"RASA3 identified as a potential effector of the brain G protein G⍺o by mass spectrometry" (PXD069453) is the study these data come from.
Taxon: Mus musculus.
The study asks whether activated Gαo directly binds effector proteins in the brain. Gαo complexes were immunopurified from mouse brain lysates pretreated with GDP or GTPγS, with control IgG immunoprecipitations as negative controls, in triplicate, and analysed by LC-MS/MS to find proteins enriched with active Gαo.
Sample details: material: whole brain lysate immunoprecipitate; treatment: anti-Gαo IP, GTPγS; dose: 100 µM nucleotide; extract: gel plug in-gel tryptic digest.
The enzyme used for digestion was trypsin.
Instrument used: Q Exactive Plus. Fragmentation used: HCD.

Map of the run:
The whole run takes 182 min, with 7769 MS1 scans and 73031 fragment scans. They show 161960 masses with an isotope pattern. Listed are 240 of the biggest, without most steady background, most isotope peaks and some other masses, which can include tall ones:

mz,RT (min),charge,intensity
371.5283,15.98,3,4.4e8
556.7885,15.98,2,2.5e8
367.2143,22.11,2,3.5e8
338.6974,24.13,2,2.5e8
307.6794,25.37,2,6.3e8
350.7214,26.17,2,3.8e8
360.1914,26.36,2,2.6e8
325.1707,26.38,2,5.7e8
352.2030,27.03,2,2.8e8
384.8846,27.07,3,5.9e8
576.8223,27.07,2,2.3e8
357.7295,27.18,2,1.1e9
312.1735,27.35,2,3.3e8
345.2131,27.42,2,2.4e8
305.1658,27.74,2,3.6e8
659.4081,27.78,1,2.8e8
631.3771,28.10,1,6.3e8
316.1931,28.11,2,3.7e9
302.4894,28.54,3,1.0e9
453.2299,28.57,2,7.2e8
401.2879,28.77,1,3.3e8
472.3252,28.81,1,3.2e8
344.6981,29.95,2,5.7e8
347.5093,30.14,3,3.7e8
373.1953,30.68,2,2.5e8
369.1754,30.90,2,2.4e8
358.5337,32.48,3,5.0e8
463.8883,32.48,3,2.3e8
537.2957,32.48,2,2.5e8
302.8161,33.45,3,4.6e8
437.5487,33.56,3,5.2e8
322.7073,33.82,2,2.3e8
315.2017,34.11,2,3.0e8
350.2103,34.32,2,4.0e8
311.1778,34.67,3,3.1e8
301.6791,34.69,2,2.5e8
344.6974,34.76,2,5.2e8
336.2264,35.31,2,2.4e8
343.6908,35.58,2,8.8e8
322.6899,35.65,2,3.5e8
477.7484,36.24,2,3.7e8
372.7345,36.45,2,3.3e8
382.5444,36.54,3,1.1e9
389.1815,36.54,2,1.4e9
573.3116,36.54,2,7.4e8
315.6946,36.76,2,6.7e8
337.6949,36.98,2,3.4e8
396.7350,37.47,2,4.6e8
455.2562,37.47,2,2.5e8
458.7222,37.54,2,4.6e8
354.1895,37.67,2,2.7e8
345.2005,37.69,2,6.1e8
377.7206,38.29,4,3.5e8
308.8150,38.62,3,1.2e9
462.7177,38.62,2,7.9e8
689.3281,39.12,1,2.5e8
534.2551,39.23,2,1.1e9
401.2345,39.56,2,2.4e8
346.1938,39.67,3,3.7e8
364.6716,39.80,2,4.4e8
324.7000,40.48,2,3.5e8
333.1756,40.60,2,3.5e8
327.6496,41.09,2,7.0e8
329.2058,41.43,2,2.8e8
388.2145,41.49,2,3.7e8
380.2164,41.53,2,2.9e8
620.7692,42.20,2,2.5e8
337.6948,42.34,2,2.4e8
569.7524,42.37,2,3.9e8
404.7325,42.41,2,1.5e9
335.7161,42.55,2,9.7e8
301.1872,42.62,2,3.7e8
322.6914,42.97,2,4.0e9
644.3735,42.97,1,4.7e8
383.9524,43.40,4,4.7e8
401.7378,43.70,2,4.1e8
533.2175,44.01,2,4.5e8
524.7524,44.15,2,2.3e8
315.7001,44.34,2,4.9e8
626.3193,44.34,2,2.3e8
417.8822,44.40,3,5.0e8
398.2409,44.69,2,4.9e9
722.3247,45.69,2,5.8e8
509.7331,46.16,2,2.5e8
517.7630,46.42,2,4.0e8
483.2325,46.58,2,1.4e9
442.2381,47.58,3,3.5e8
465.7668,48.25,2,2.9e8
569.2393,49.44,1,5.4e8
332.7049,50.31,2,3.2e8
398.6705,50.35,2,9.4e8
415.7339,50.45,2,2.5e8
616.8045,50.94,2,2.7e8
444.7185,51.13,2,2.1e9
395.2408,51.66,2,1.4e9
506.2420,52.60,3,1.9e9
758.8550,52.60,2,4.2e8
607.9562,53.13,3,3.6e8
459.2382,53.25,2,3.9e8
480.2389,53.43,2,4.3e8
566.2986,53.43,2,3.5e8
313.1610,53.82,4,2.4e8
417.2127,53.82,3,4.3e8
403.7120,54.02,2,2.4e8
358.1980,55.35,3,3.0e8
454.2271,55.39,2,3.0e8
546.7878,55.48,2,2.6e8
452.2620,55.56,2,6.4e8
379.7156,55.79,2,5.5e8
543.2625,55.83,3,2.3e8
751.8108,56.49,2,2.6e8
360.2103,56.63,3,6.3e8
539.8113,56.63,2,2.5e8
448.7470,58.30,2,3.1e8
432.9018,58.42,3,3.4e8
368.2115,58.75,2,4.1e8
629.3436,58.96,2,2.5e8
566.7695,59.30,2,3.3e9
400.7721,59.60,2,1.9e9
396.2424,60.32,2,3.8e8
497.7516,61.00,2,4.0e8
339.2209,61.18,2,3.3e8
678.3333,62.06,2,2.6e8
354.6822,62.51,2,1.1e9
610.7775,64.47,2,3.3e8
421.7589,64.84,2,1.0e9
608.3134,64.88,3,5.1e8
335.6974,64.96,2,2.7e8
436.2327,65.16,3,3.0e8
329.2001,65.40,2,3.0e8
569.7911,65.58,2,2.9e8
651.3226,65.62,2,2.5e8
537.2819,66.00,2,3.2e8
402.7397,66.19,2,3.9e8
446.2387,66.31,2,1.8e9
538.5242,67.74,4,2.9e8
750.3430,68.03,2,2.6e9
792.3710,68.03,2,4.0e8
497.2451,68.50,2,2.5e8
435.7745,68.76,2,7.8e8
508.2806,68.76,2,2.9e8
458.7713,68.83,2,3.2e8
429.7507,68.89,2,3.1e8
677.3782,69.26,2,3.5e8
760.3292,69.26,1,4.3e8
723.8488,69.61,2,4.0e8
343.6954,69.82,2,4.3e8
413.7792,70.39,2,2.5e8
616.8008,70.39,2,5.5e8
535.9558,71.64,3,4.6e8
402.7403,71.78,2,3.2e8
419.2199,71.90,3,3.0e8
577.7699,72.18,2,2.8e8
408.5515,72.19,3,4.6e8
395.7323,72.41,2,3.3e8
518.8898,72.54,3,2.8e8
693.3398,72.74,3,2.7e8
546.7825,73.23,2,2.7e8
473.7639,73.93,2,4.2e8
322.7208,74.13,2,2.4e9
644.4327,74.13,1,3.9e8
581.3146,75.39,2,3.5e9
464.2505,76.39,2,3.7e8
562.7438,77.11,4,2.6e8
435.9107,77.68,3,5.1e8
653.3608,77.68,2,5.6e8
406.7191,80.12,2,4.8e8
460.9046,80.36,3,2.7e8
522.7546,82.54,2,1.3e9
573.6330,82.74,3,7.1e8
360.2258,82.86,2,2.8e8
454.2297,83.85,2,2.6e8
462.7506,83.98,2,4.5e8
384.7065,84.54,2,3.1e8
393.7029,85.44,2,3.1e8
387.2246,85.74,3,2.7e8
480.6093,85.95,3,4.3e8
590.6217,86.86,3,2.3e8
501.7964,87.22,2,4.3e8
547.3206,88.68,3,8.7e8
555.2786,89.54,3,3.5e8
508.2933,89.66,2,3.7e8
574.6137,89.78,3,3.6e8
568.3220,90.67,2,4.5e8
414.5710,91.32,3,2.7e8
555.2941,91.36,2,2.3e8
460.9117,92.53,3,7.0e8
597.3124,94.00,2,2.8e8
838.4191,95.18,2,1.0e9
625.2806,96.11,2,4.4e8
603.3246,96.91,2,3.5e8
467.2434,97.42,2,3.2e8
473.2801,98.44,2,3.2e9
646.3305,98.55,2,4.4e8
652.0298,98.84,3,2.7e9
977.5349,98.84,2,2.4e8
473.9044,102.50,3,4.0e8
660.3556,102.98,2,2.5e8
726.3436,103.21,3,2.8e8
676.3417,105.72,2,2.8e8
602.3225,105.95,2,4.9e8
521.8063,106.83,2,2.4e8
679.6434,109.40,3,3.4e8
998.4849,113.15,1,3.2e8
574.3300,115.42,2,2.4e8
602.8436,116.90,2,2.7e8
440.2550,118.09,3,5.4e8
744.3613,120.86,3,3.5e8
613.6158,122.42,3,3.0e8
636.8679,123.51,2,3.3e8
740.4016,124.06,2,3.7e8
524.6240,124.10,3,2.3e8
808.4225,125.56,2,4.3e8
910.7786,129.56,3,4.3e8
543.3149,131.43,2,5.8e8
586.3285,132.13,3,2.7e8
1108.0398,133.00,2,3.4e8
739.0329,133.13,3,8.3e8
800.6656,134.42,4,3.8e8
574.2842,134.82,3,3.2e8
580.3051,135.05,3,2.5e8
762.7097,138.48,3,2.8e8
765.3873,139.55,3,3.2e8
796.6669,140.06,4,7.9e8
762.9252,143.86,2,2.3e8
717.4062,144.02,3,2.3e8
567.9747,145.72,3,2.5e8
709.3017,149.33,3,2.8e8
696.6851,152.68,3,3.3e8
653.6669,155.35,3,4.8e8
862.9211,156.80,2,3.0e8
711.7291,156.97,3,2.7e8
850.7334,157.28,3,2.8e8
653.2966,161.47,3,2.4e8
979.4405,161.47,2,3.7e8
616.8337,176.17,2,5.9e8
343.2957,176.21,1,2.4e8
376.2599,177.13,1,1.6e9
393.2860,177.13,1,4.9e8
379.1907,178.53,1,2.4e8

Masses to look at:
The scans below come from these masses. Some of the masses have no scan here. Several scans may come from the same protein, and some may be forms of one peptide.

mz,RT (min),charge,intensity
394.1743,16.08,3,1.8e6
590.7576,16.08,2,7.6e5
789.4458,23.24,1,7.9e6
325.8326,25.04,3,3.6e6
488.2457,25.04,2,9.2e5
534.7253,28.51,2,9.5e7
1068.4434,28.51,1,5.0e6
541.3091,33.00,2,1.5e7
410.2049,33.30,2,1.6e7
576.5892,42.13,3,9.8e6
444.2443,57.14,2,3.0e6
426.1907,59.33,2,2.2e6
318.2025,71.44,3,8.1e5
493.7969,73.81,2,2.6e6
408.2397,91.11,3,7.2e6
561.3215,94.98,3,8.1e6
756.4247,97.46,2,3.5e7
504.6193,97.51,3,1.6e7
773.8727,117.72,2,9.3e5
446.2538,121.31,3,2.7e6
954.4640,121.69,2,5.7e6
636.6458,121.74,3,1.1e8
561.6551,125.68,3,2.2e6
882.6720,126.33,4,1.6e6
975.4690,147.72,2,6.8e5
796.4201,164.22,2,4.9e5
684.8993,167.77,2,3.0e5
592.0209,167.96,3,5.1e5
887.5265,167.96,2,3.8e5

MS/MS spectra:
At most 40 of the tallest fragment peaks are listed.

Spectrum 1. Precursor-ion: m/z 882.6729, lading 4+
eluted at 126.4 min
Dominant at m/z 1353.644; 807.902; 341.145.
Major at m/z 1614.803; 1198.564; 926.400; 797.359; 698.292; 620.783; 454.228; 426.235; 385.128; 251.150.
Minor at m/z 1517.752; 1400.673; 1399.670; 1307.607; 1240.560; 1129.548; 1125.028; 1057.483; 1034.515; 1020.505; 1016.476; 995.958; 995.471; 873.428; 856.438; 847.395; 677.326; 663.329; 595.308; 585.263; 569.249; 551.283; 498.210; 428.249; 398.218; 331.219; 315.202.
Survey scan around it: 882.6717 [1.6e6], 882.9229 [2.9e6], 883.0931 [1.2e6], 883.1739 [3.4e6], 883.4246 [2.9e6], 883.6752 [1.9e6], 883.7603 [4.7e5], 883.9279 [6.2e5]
Explained peaks: b3 +SHC[+57.0215] = 385.13, b4 +I = 498.21, b5 +A = 569.25, b6 +E = 698.29, b7 +V = 797.36, b8 +E = 926.40, b10^2 +KD = 585.26, b11 +A = 1240.56, b11^2 = 620.78, b12 +I = 1353.64, b12^2 = 677.33, b15^2 +PEN = 847.40, PEN internal = 341.15, KDAI internal = 428.25, IPEN internal = 454.23, PENLP internal = 551.28
Candidate peptides:
1) SHC[+57.0215]IAEVEKDAIPENLPP[+15.9949]LTADFAEDKDVC[+57.0215]K - 15%
2) SHC[+57.0215]IAEVEKDAIPENLP[+15.9949]PLTADFAEDKDVC[+57.0215]K - 15%
Too few site-determining ions to place the modification firmly.

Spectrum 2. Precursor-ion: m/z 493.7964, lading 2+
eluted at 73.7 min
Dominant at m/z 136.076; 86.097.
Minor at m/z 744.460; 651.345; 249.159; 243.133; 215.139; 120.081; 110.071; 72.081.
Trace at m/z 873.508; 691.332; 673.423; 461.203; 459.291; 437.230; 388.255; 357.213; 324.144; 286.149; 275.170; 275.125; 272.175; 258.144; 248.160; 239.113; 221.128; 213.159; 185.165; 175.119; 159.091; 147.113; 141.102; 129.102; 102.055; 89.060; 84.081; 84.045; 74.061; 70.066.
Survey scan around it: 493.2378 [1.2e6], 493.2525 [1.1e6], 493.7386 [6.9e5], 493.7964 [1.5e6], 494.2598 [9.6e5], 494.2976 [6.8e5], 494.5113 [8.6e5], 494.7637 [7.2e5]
Explained peaks: y1 +K = 147.11, y2 +Q = 275.17, y3 +L = 388.26, y4 +A = 459.29, y6 +TL = 673.42, y7 +A = 744.46, y8 +E = 873.51, b2 +LE = 243.13, y1-18 = 129.10, y2-17 = 258.14, a2 = 215.14, ATLA internal = 357.21, immonium T = 74.06, immonium E-18 = 84.05, immonium K-17 = 84.08, immonium L/I = 86.10, immonium E = 102.06
Candidate peptides:
1) LEATLALQK - 99%

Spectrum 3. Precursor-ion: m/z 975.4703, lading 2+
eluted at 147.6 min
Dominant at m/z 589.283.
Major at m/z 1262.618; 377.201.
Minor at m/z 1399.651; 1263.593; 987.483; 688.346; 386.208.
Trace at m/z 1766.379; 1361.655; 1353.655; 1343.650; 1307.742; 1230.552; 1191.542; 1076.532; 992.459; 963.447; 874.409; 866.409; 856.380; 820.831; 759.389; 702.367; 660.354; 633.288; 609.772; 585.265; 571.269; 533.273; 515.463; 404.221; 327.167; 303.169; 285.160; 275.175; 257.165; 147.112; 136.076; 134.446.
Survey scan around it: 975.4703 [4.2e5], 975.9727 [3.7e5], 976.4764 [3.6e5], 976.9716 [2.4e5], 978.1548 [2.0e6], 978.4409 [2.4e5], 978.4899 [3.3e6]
Explained peaks: y1 +K = 147.11, y3 +TE = 377.20, y5 +PD = 589.28, y6 +L = 702.37, y8 +C[+57.0215]T = 963.45, y9 +I = 1076.53, y10 +D = 1191.54, y11 +A = 1262.62, y12 +H = 1399.65, b2 +[+42.0106]-LF = 303.17, b3 +T = 404.22, b5 +FH = 688.35, b6 +A = 759.39, b7 +D = 874.41, b8 +I = 987.48, b11 +C[+57.0215]TL = 1361.66, y5-18 = 571.27, b2-18 = 285.16, b3-18 = 386.21, b4-18 = 533.27, b10-18 = 1230.55, b11-18 = 1343.65, a2 = 275.18, a5 = 660.35
Candidate peptides:
1) [+42.0106]-LFTFHADIC[+57.0215]TLPDTEK - 80%

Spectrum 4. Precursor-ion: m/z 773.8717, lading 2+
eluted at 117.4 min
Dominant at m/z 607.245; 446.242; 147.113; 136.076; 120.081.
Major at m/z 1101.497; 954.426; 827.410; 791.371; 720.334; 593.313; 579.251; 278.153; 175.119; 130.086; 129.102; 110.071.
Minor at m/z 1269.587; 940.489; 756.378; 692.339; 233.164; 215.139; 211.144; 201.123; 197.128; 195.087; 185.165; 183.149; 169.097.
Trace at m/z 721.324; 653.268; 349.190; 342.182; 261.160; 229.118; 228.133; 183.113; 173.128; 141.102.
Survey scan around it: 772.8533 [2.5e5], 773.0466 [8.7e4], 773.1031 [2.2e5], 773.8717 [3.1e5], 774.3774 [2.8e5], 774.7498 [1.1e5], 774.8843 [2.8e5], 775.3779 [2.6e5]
Explained peaks: none
Candidate peptides: unassigned

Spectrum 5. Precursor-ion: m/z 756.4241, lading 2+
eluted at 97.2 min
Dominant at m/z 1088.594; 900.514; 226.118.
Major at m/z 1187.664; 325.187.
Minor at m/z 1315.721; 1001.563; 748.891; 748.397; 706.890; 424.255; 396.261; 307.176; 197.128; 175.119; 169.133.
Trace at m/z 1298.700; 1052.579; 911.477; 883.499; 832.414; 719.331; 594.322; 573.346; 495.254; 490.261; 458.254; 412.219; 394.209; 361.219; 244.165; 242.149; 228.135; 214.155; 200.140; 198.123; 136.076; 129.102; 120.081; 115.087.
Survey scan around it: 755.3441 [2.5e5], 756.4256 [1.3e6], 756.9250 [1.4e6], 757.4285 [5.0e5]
Explained peaks: y1 +R = 175.12, y3 +VS = 361.22, y4 +E = 490.26, y8 = 900.51, y9 +T = 1001.56, y10 +S = 1088.59, y11 +V = 1187.66, y12 +Q = 1315.72, y13^2 +P = 706.89, b2 +VP = 197.13, b3 +Q = 325.19, b4 +V = 424.26, y12-17 = 1298.70, b3-18 = 307.18, b6-18 = 594.32, a2 = 169.13, a4 = 396.26, PQ-28 internal = 198.12, QV-28 internal = 200.14, PQ internal = 226.12, QV internal = 228.14, PQVS internal = 412.22
Candidate peptides:
1) VPQVSTPTLVEVSR - 99%

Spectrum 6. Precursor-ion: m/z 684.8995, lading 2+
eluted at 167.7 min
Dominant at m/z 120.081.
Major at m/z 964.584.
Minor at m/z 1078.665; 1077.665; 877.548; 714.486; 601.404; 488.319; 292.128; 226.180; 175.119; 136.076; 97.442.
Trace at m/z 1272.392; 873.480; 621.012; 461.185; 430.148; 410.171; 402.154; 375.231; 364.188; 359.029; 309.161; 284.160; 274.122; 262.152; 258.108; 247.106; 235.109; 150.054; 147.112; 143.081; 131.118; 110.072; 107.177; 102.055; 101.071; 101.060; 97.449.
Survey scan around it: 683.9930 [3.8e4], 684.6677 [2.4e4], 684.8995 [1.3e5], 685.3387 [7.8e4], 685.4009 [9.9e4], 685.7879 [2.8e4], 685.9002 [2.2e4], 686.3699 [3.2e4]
Explained peaks: y1 +R = 175.12, y2 +S = 262.15, y3 +L = 375.23, y4 +L = 488.32, y5 +L = 601.40, y6 +L = 714.49, y7 +Y = 877.55, y8 +S = 964.58, y9 +L = 1077.67, b3 +SGF = 292.13, b3-18 = 274.12, LSY internal = 364.19, immonium F = 120.08, immonium Y = 136.08, y9 isotope = 1078.67
Candidate peptides:
1) SGFLSYLLLLSR - 99%

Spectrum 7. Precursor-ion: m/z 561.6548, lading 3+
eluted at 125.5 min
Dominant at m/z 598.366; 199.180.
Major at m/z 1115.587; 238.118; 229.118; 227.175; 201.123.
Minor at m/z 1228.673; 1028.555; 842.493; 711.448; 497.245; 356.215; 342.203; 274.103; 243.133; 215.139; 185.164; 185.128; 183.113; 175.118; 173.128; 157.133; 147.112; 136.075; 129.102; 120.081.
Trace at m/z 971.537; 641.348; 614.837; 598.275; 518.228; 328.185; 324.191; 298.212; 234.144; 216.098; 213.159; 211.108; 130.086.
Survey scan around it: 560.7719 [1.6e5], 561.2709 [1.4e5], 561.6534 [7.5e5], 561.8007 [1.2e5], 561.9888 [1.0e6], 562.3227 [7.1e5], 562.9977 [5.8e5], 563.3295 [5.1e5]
Explained peaks: y1 +K = 147.11, y5 = 598.37, y6 +L = 711.45, y7 +M = 842.49, y8 +E = 971.54, y9 +G = 1028.56, y10 +S = 1115.59, y11 +L = 1228.67, y11^2 = 614.84, b2 +LL = 227.18, b3 +E = 356.22, y1-18 = 129.10, y1-17 = 130.09, y3-17 = 328.19, a2 = 199.18, LS-28 internal = 173.13, LS-18 internal = 183.11, VL-28 internal = 185.16, LS internal = 201.12, EV-18 internal = 211.11, VL internal = 213.16, LE-28 internal = 215.14, EV internal = 229.12, LE internal = 243.13, SGE internal = 274.10, LEV-18 internal = 324.19, LEV internal = 342.20
Candidate peptides:
1) LLEVLSGEMLPRPTK - 99%

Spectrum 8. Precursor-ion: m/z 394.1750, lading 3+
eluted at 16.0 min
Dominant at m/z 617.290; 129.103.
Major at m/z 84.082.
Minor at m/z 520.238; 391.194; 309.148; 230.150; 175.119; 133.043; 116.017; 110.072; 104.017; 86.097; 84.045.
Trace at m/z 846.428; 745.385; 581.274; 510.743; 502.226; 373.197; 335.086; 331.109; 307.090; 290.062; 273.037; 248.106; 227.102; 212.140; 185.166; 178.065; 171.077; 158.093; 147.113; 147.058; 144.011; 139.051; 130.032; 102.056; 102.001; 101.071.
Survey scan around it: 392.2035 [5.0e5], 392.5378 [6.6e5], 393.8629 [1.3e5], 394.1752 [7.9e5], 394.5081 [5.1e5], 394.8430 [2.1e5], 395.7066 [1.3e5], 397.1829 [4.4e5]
Explained peaks: y1 +R = 175.12, y3 +SE = 391.19, y4 +E = 520.24, y5 +P = 617.29, y5^2 = 309.15, y6 +K = 745.39, y6^2 = 373.20, y7 +T = 846.43, y8^2 +C[+71.0371] = 510.74, b2 +C[+57.0215]C[+71.0371] = 335.09, y1-17 = 158.09, y4-18 = 502.23, a1 = 133.04, a2 = 307.09, TK-18 internal = 212.14, PE internal = 227.10, TK internal = 230.15, immonium E-18 = 84.05, immonium K-17 = 84.08, immonium E = 102.06
Candidate peptides:
1) C[+57.0215]C[+71.0371]TKPESER - 90%

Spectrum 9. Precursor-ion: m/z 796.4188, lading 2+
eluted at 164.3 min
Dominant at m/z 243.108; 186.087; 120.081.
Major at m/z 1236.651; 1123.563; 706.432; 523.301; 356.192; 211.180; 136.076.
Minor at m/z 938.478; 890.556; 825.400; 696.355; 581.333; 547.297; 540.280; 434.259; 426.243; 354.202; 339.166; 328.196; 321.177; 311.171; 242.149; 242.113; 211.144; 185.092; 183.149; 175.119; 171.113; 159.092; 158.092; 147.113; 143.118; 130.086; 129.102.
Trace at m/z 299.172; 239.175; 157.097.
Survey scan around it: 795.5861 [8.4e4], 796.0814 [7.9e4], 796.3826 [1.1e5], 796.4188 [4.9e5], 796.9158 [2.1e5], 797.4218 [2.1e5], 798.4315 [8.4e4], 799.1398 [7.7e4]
Explained peaks: y1 +K = 147.11, y3 +SS = 321.18, y4 +I = 434.26, y5 +F = 581.33, y6 +D = 696.36, y7 +E = 825.40, y8 +L = 938.48, y10 +GQ = 1123.56, y11 +L = 1236.65, b2 +NA = 186.09, b3 +G = 243.11, b4 +L = 356.19, y1-18 = 129.10, y1-17 = 130.09, b4-17 = 339.17, a2 = 158.09, a4 = 328.20, GL-28 internal = 143.12, GL internal = 171.11, QL internal = 242.15, LGQ internal = 299.17, immonium F = 120.08
Candidate peptides:
1) NAGLLGQLEDFISSK - 99%

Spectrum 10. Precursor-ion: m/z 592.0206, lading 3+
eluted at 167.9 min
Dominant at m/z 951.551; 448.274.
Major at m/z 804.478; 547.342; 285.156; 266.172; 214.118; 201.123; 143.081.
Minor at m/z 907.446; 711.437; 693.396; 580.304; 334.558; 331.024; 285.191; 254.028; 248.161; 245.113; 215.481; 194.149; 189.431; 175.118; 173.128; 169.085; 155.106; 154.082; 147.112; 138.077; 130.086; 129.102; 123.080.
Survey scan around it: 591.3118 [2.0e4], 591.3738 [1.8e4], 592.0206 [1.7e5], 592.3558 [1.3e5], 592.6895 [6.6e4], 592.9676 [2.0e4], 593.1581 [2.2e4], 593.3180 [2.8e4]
Explained peaks: y1 +K = 147.11, y2 +T = 248.16, y4 +SI = 448.27, y5 +V = 547.34, y8 +GSL = 804.48, y9 +F = 951.55, b2 +AA = 143.08, b3 +A = 214.12, y1-18 = 129.10, y1-17 = 130.09, b7-17 = 580.30, b8-17 = 693.40, SL-28 internal = 173.13, SL internal = 201.12, LGN internal = 285.16
Candidate peptides:
1) AAAVLGNLIFGSLVSITK - 90%

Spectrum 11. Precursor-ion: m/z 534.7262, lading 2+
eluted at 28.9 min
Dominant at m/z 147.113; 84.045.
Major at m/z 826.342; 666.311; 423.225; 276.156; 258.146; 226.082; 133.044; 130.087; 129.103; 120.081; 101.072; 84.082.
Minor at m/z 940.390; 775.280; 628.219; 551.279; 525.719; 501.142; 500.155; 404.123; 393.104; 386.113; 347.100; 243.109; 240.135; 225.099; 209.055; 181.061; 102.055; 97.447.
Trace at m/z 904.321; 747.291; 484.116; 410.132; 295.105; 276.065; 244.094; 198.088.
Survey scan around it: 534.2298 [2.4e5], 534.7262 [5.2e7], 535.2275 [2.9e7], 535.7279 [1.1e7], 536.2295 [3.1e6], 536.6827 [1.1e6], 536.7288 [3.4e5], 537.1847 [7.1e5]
Explained peaks: y1 +K = 147.11, y2 +E = 276.16, y3 +F = 423.23, y4 +Q = 551.28, y5 +D = 666.31, y6 +C[+57.0215] = 826.34, y7 +N = 940.39, b2 +QN = 243.11, y1-18 = 129.10, y1-17 = 130.09, y2-18 = 258.15, b2-18 = 225.10, b2-17 = 226.08, b3-17 = 386.11, b4-18 = 500.16, b4-17 = 501.14, b5-18 = 628.22, b6-18 = 775.28, b7-18 = 904.32, a1 = 101.07, p-18^2 = 525.72, DQ internal = 244.09, C[+57.0215]D internal = 276.07, C[+57.0215]DQ internal = 404.12, immonium E-18 = 84.05, immonium K-17 = 84.08, immonium E = 102.06, immonium F = 120.08, immonium C(cam) = 133.04
Candidate peptides:
1) QNC[+57.0215]DQFEK - 99%

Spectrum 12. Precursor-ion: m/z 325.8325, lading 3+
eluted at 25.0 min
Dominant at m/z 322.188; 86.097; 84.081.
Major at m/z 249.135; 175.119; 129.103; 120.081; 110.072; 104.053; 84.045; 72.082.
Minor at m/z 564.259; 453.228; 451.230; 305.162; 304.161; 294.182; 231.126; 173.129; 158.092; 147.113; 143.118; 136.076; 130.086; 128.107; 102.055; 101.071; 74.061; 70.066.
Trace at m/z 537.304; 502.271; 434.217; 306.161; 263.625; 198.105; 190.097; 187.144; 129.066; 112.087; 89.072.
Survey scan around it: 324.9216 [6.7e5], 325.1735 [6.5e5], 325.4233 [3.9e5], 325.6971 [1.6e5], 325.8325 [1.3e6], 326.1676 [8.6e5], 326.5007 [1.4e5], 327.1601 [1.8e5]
Explained peaks: y1 +R = 175.12, y2 +F = 322.19, y3 +M = 453.23, b3^2 +KHE = 198.11, y1-17 = 158.09, y2-17 = 305.16, y4-17 = 564.26, b2-17 = 249.14, immonium E-18 = 84.05, immonium K-17 = 84.08, immonium Q = 101.07, immonium E = 102.06, immonium M = 104.05, immonium H = 110.07, immonium R-17 = 112.09, immonium F = 120.08
Candidate peptides:
1) KHEQMFR - 98%

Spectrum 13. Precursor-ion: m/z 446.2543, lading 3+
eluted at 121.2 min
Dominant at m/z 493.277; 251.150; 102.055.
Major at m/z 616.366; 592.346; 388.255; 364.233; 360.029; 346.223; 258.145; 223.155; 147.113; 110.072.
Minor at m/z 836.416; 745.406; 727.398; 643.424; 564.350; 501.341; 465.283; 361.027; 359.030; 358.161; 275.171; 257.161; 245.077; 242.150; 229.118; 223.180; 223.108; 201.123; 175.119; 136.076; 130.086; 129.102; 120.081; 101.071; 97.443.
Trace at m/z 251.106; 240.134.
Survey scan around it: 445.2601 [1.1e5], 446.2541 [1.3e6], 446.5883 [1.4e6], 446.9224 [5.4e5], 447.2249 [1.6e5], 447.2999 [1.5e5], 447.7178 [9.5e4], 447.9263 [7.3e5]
Explained peaks: y1 +K = 147.11, y2 +Q = 275.17, y3 +L = 388.26, y4 +L = 501.34, y5 +D = 616.37, y6 +E = 745.41, b2 +HL = 251.15, b3 +L = 364.23, b4 +E = 493.28, b5 +V = 592.35, b7 +ED = 836.42, y1-18 = 129.10, y1-17 = 130.09, y2-18 = 257.16, y2-17 = 258.15, y6-18 = 727.40, b3-18 = 346.22, a2 = 223.16, a4 = 465.28, a5 = 564.35, EV-28 internal = 201.12, EV internal = 229.12, LQ internal = 242.15, ED internal = 245.08, EVE internal = 358.16, immonium Q = 101.07, immonium E = 102.06, immonium H = 110.07
Candidate peptides:
1) HLLEVEDLLQK - 99%

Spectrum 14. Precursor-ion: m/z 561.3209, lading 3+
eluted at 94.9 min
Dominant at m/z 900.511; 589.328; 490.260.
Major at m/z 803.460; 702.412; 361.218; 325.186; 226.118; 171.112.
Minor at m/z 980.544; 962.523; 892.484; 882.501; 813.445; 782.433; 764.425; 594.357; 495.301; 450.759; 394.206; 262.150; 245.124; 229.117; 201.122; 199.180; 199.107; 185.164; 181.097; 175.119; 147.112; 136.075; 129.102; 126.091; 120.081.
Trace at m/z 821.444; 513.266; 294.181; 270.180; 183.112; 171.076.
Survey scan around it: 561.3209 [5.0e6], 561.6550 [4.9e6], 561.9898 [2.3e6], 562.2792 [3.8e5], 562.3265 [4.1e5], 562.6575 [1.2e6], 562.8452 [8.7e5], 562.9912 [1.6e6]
Compared with scan 5, the neutral mass is about 170.11 Da heavier. Shared peaks include scan 5's y1, y3, y4 and y8. Shifted by that mass: that scan's b4 to 594.36 (b5 here).
Explained peaks: y1 +R = 175.12, y2 +S = 262.15, y3 +V = 361.22, y4 +E = 490.26, y5 +V = 589.33, y6 +L = 702.41, y7 +T = 803.46, y8 +P = 900.51, y8^2 = 450.76, b1 +[+42.0106]-K = 171.11, b2 +V = 270.18, b5 +PQV = 594.36, b7 +ST = 782.43, b9 +PT = 980.54, y2-17 = 245.12, y8-18 = 882.50, b7-18 = 764.43, b9-18 = 962.52, TP-18 internal = 181.10, TP internal = 199.11, VE-28 internal = 201.12, PQ internal = 226.12, VE internal = 229.12, VPQ internal = 325.19, PQVST internal = 513.27
Candidate peptides:
1) [+42.0106]-KVPQVSTPTLVEVSR - 85%

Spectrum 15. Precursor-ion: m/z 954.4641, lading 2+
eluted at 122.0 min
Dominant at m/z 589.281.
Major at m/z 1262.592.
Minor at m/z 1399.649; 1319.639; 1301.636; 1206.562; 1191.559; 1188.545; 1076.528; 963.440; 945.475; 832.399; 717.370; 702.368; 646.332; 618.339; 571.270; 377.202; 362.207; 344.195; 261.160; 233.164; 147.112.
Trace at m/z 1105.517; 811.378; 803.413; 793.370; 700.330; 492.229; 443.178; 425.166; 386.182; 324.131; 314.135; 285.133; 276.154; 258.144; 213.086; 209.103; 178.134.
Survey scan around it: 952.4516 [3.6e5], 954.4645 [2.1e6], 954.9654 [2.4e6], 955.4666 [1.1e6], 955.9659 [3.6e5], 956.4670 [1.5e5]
Explained peaks: y1 +K = 147.11, y2 +E = 276.15, y3 +T = 377.20, y4 +D = 492.23, y5 +P = 589.28, y6 +L = 702.37, y7 +T = 803.41, y8 +C[+57.0215] = 963.44, y9 +I = 1076.53, y10 +D = 1191.56, y11 +A = 1262.59, y12 +H = 1399.65, y12^2 = 700.33, b2 +LF = 261.16, b3 +T = 362.21, b5 +FH = 646.33, b6 +A = 717.37, b7 +D = 832.40, b8 +I = 945.48, b9 +C[+57.0215] = 1105.52, b10 +T = 1206.56, b11 +L = 1319.64, y2-18 = 258.14, y5-18 = 571.27, b3-18 = 344.20, b10-18 = 1188.55, b11-18 = 1301.64, a2 = 233.16, a5 = 618.34, HA internal = 209.10, PD internal = 213.09, FH internal = 285.13, PDT internal = 314.14, HAD internal = 324.13, TFH internal = 386.18, PDTE internal = 443.18
Candidate peptides:
1) LFTFHADIC[+57.0215]TLPDTEK - 99%

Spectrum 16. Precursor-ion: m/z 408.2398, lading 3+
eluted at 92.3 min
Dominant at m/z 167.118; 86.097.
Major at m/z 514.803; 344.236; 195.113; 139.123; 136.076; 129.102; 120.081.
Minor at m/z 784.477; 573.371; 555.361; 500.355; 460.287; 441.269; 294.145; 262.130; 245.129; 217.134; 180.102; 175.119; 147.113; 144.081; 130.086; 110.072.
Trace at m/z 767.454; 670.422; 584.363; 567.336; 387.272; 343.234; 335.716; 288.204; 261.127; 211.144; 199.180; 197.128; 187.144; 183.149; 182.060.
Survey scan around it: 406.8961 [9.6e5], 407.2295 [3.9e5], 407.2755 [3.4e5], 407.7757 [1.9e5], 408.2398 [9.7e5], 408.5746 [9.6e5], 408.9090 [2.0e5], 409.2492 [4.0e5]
Explained peaks: y1 +R = 175.12, y2 +L = 288.20, immonium L/I = 86.10, immonium H = 110.07, immonium F = 120.08
Candidate peptides:
1) QIFQPLHALR - 45%

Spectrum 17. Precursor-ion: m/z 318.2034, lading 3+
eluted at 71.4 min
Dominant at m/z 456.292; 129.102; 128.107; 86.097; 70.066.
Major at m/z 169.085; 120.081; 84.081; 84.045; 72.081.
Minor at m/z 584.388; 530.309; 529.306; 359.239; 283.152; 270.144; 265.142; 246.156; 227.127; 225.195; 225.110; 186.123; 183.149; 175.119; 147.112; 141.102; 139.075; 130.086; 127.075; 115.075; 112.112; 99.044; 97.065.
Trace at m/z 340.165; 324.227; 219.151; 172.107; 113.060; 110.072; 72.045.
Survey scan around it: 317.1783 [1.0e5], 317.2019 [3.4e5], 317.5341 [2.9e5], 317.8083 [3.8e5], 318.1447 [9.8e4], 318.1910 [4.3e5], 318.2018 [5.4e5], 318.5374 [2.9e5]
Explained peaks: y1 +R = 175.12, y2 +A = 246.16, y3^2 +P = 172.11, y5 +IK = 584.39, immonium P = 70.07, immonium K-17 = 84.08, immonium L/I = 86.10
Candidate peptides:
1) LTPGIKPAR - 40%

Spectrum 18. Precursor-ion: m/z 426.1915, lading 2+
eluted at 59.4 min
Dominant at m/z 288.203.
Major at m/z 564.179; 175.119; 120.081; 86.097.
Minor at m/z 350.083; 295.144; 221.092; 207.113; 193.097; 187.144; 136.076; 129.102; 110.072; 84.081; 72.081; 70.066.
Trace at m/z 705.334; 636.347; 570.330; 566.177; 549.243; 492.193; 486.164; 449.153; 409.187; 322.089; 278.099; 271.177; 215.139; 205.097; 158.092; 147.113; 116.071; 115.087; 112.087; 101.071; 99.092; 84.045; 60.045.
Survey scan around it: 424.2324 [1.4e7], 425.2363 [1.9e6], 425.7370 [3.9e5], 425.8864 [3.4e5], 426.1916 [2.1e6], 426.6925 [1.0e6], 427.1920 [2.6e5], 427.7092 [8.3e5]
Explained peaks: none
Candidate peptides: no peptide assigned

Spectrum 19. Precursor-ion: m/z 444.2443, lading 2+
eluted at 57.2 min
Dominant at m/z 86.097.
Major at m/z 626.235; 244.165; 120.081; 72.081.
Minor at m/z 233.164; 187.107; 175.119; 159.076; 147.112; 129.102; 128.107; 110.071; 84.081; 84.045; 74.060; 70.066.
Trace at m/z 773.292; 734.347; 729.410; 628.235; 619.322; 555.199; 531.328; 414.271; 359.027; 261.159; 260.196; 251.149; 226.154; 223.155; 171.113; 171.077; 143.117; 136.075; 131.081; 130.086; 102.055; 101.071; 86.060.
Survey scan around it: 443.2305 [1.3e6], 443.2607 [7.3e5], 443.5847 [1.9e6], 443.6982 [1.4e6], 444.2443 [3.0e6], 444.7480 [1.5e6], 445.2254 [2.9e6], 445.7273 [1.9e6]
Explained peaks: y1 +K = 147.11, y2 +P = 244.17, y4 +GI = 414.27, y7 +SDL = 729.41, b2 +TG = 159.08, y1-18 = 129.10, y1-17 = 130.09, y2-18 = 226.15, a1 = 74.06, a2 = 131.08, LG-28 internal = 143.12, LG internal = 171.11, immonium P = 70.07, immonium K-17 = 84.08, immonium L/I = 86.10
Candidate peptides:
1) TGSDLGIPK - 99%

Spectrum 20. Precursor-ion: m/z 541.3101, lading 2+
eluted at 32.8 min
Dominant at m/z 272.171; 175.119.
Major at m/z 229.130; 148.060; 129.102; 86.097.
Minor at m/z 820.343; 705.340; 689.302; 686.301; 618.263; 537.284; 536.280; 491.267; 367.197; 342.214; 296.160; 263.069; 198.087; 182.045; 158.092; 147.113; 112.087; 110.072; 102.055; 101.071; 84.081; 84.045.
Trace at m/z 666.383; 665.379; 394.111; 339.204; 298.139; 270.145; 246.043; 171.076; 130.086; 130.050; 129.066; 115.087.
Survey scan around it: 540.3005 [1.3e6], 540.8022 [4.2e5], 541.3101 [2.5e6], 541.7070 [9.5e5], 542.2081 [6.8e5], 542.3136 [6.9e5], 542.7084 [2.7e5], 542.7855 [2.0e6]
Explained peaks: none
Candidate peptides: no confident match

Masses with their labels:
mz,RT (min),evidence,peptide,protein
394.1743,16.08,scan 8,C[+57.0215]C[+71.0371]TKPESER,"ALB of Bos taurus, a contaminant"
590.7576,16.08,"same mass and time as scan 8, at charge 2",C[+57.0215]C[+71.0371]TKPESER,"ALB of Bos taurus, a contaminant"
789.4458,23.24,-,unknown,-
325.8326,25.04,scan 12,KHEQMFR,Grin1
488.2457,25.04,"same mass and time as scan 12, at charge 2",KHEQMFR,Grin1
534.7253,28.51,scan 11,QNC[+57.0215]DQFEK,"ALB of Bos taurus, a contaminant"
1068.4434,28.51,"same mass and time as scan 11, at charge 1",QNC[+57.0215]DQFEK,"ALB of Bos taurus, a contaminant"
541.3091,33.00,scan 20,unknown,-
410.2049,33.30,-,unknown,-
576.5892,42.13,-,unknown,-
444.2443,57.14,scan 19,TGSDLGIPK,Rtn3
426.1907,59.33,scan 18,unknown,-
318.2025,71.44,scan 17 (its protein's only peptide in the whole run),LTPGIKPAR (only a guess),"Mga, if the peptide is right (rests on one peptide)"
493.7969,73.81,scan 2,LEATLALQK,Sptb
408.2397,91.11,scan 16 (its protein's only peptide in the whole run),QIFQPLHALR (only a guess),"Rag1, if the peptide is right (rests on one peptide)"
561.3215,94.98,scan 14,[+42.0106]-KVPQVSTPTLVEVSR,"ALB of Bos taurus, a contaminant"
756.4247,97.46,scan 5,VPQVSTPTLVEVSR,"ALB of Bos taurus, a contaminant"
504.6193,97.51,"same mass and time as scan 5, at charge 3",VPQVSTPTLVEVSR,"ALB of Bos taurus, a contaminant"
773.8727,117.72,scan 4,unknown,-
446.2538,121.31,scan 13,HLLEVEDLLQK,Sptb
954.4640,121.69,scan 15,LFTFHADIC[+57.0215]TLPDTEK,"ALB of Bos taurus, a contaminant"
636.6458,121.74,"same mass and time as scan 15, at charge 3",LFTFHADIC[+57.0215]TLPDTEK,"ALB of Bos taurus, a contaminant"
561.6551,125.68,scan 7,LLEVLSGEMLPRPTK,Sptb
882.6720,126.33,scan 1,SHC[+57.0215]IAEVEKDAIPENLPP[+15.9949]LTADFAEDKDVC[+57.0215]K (only a guess),"ALB of Bos taurus, a contaminant, if the peptide is right"
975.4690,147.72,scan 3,[+42.0106]-LFTFHADIC[+57.0215]TLPDTEK (uncertain),"ALB of Bos taurus, a contaminant, if the peptide is right"
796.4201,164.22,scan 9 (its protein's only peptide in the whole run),NAGLLGQLEDFISSK,Kndc1 (rests on one peptide)
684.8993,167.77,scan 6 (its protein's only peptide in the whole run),SGFLSYLLLLSR,Baiap3 (rests on one peptide)
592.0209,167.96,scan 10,AAAVLGNLIFGSLVSITK,Sv2c
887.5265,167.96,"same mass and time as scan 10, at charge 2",AAAVLGNLIFGSLVSITK,Sv2c

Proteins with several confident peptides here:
- Scans 2, 7 and 13: 3 peptides of Spectrin beta chain, erythrocytic (Sptb, P15508). These scans cover residues 91-105, 516-524 and 551-561 of its 2128 residues.
- Scans 5, 8, 11, 14 and 15: 5 peptides of Albumin (ALB, P02769, Bos taurus), a common contaminant. These scans cover residues 413-420, 437-451, 460-468 and 529-544 of its 607 residues. Scans 1 and 3 may belong here too.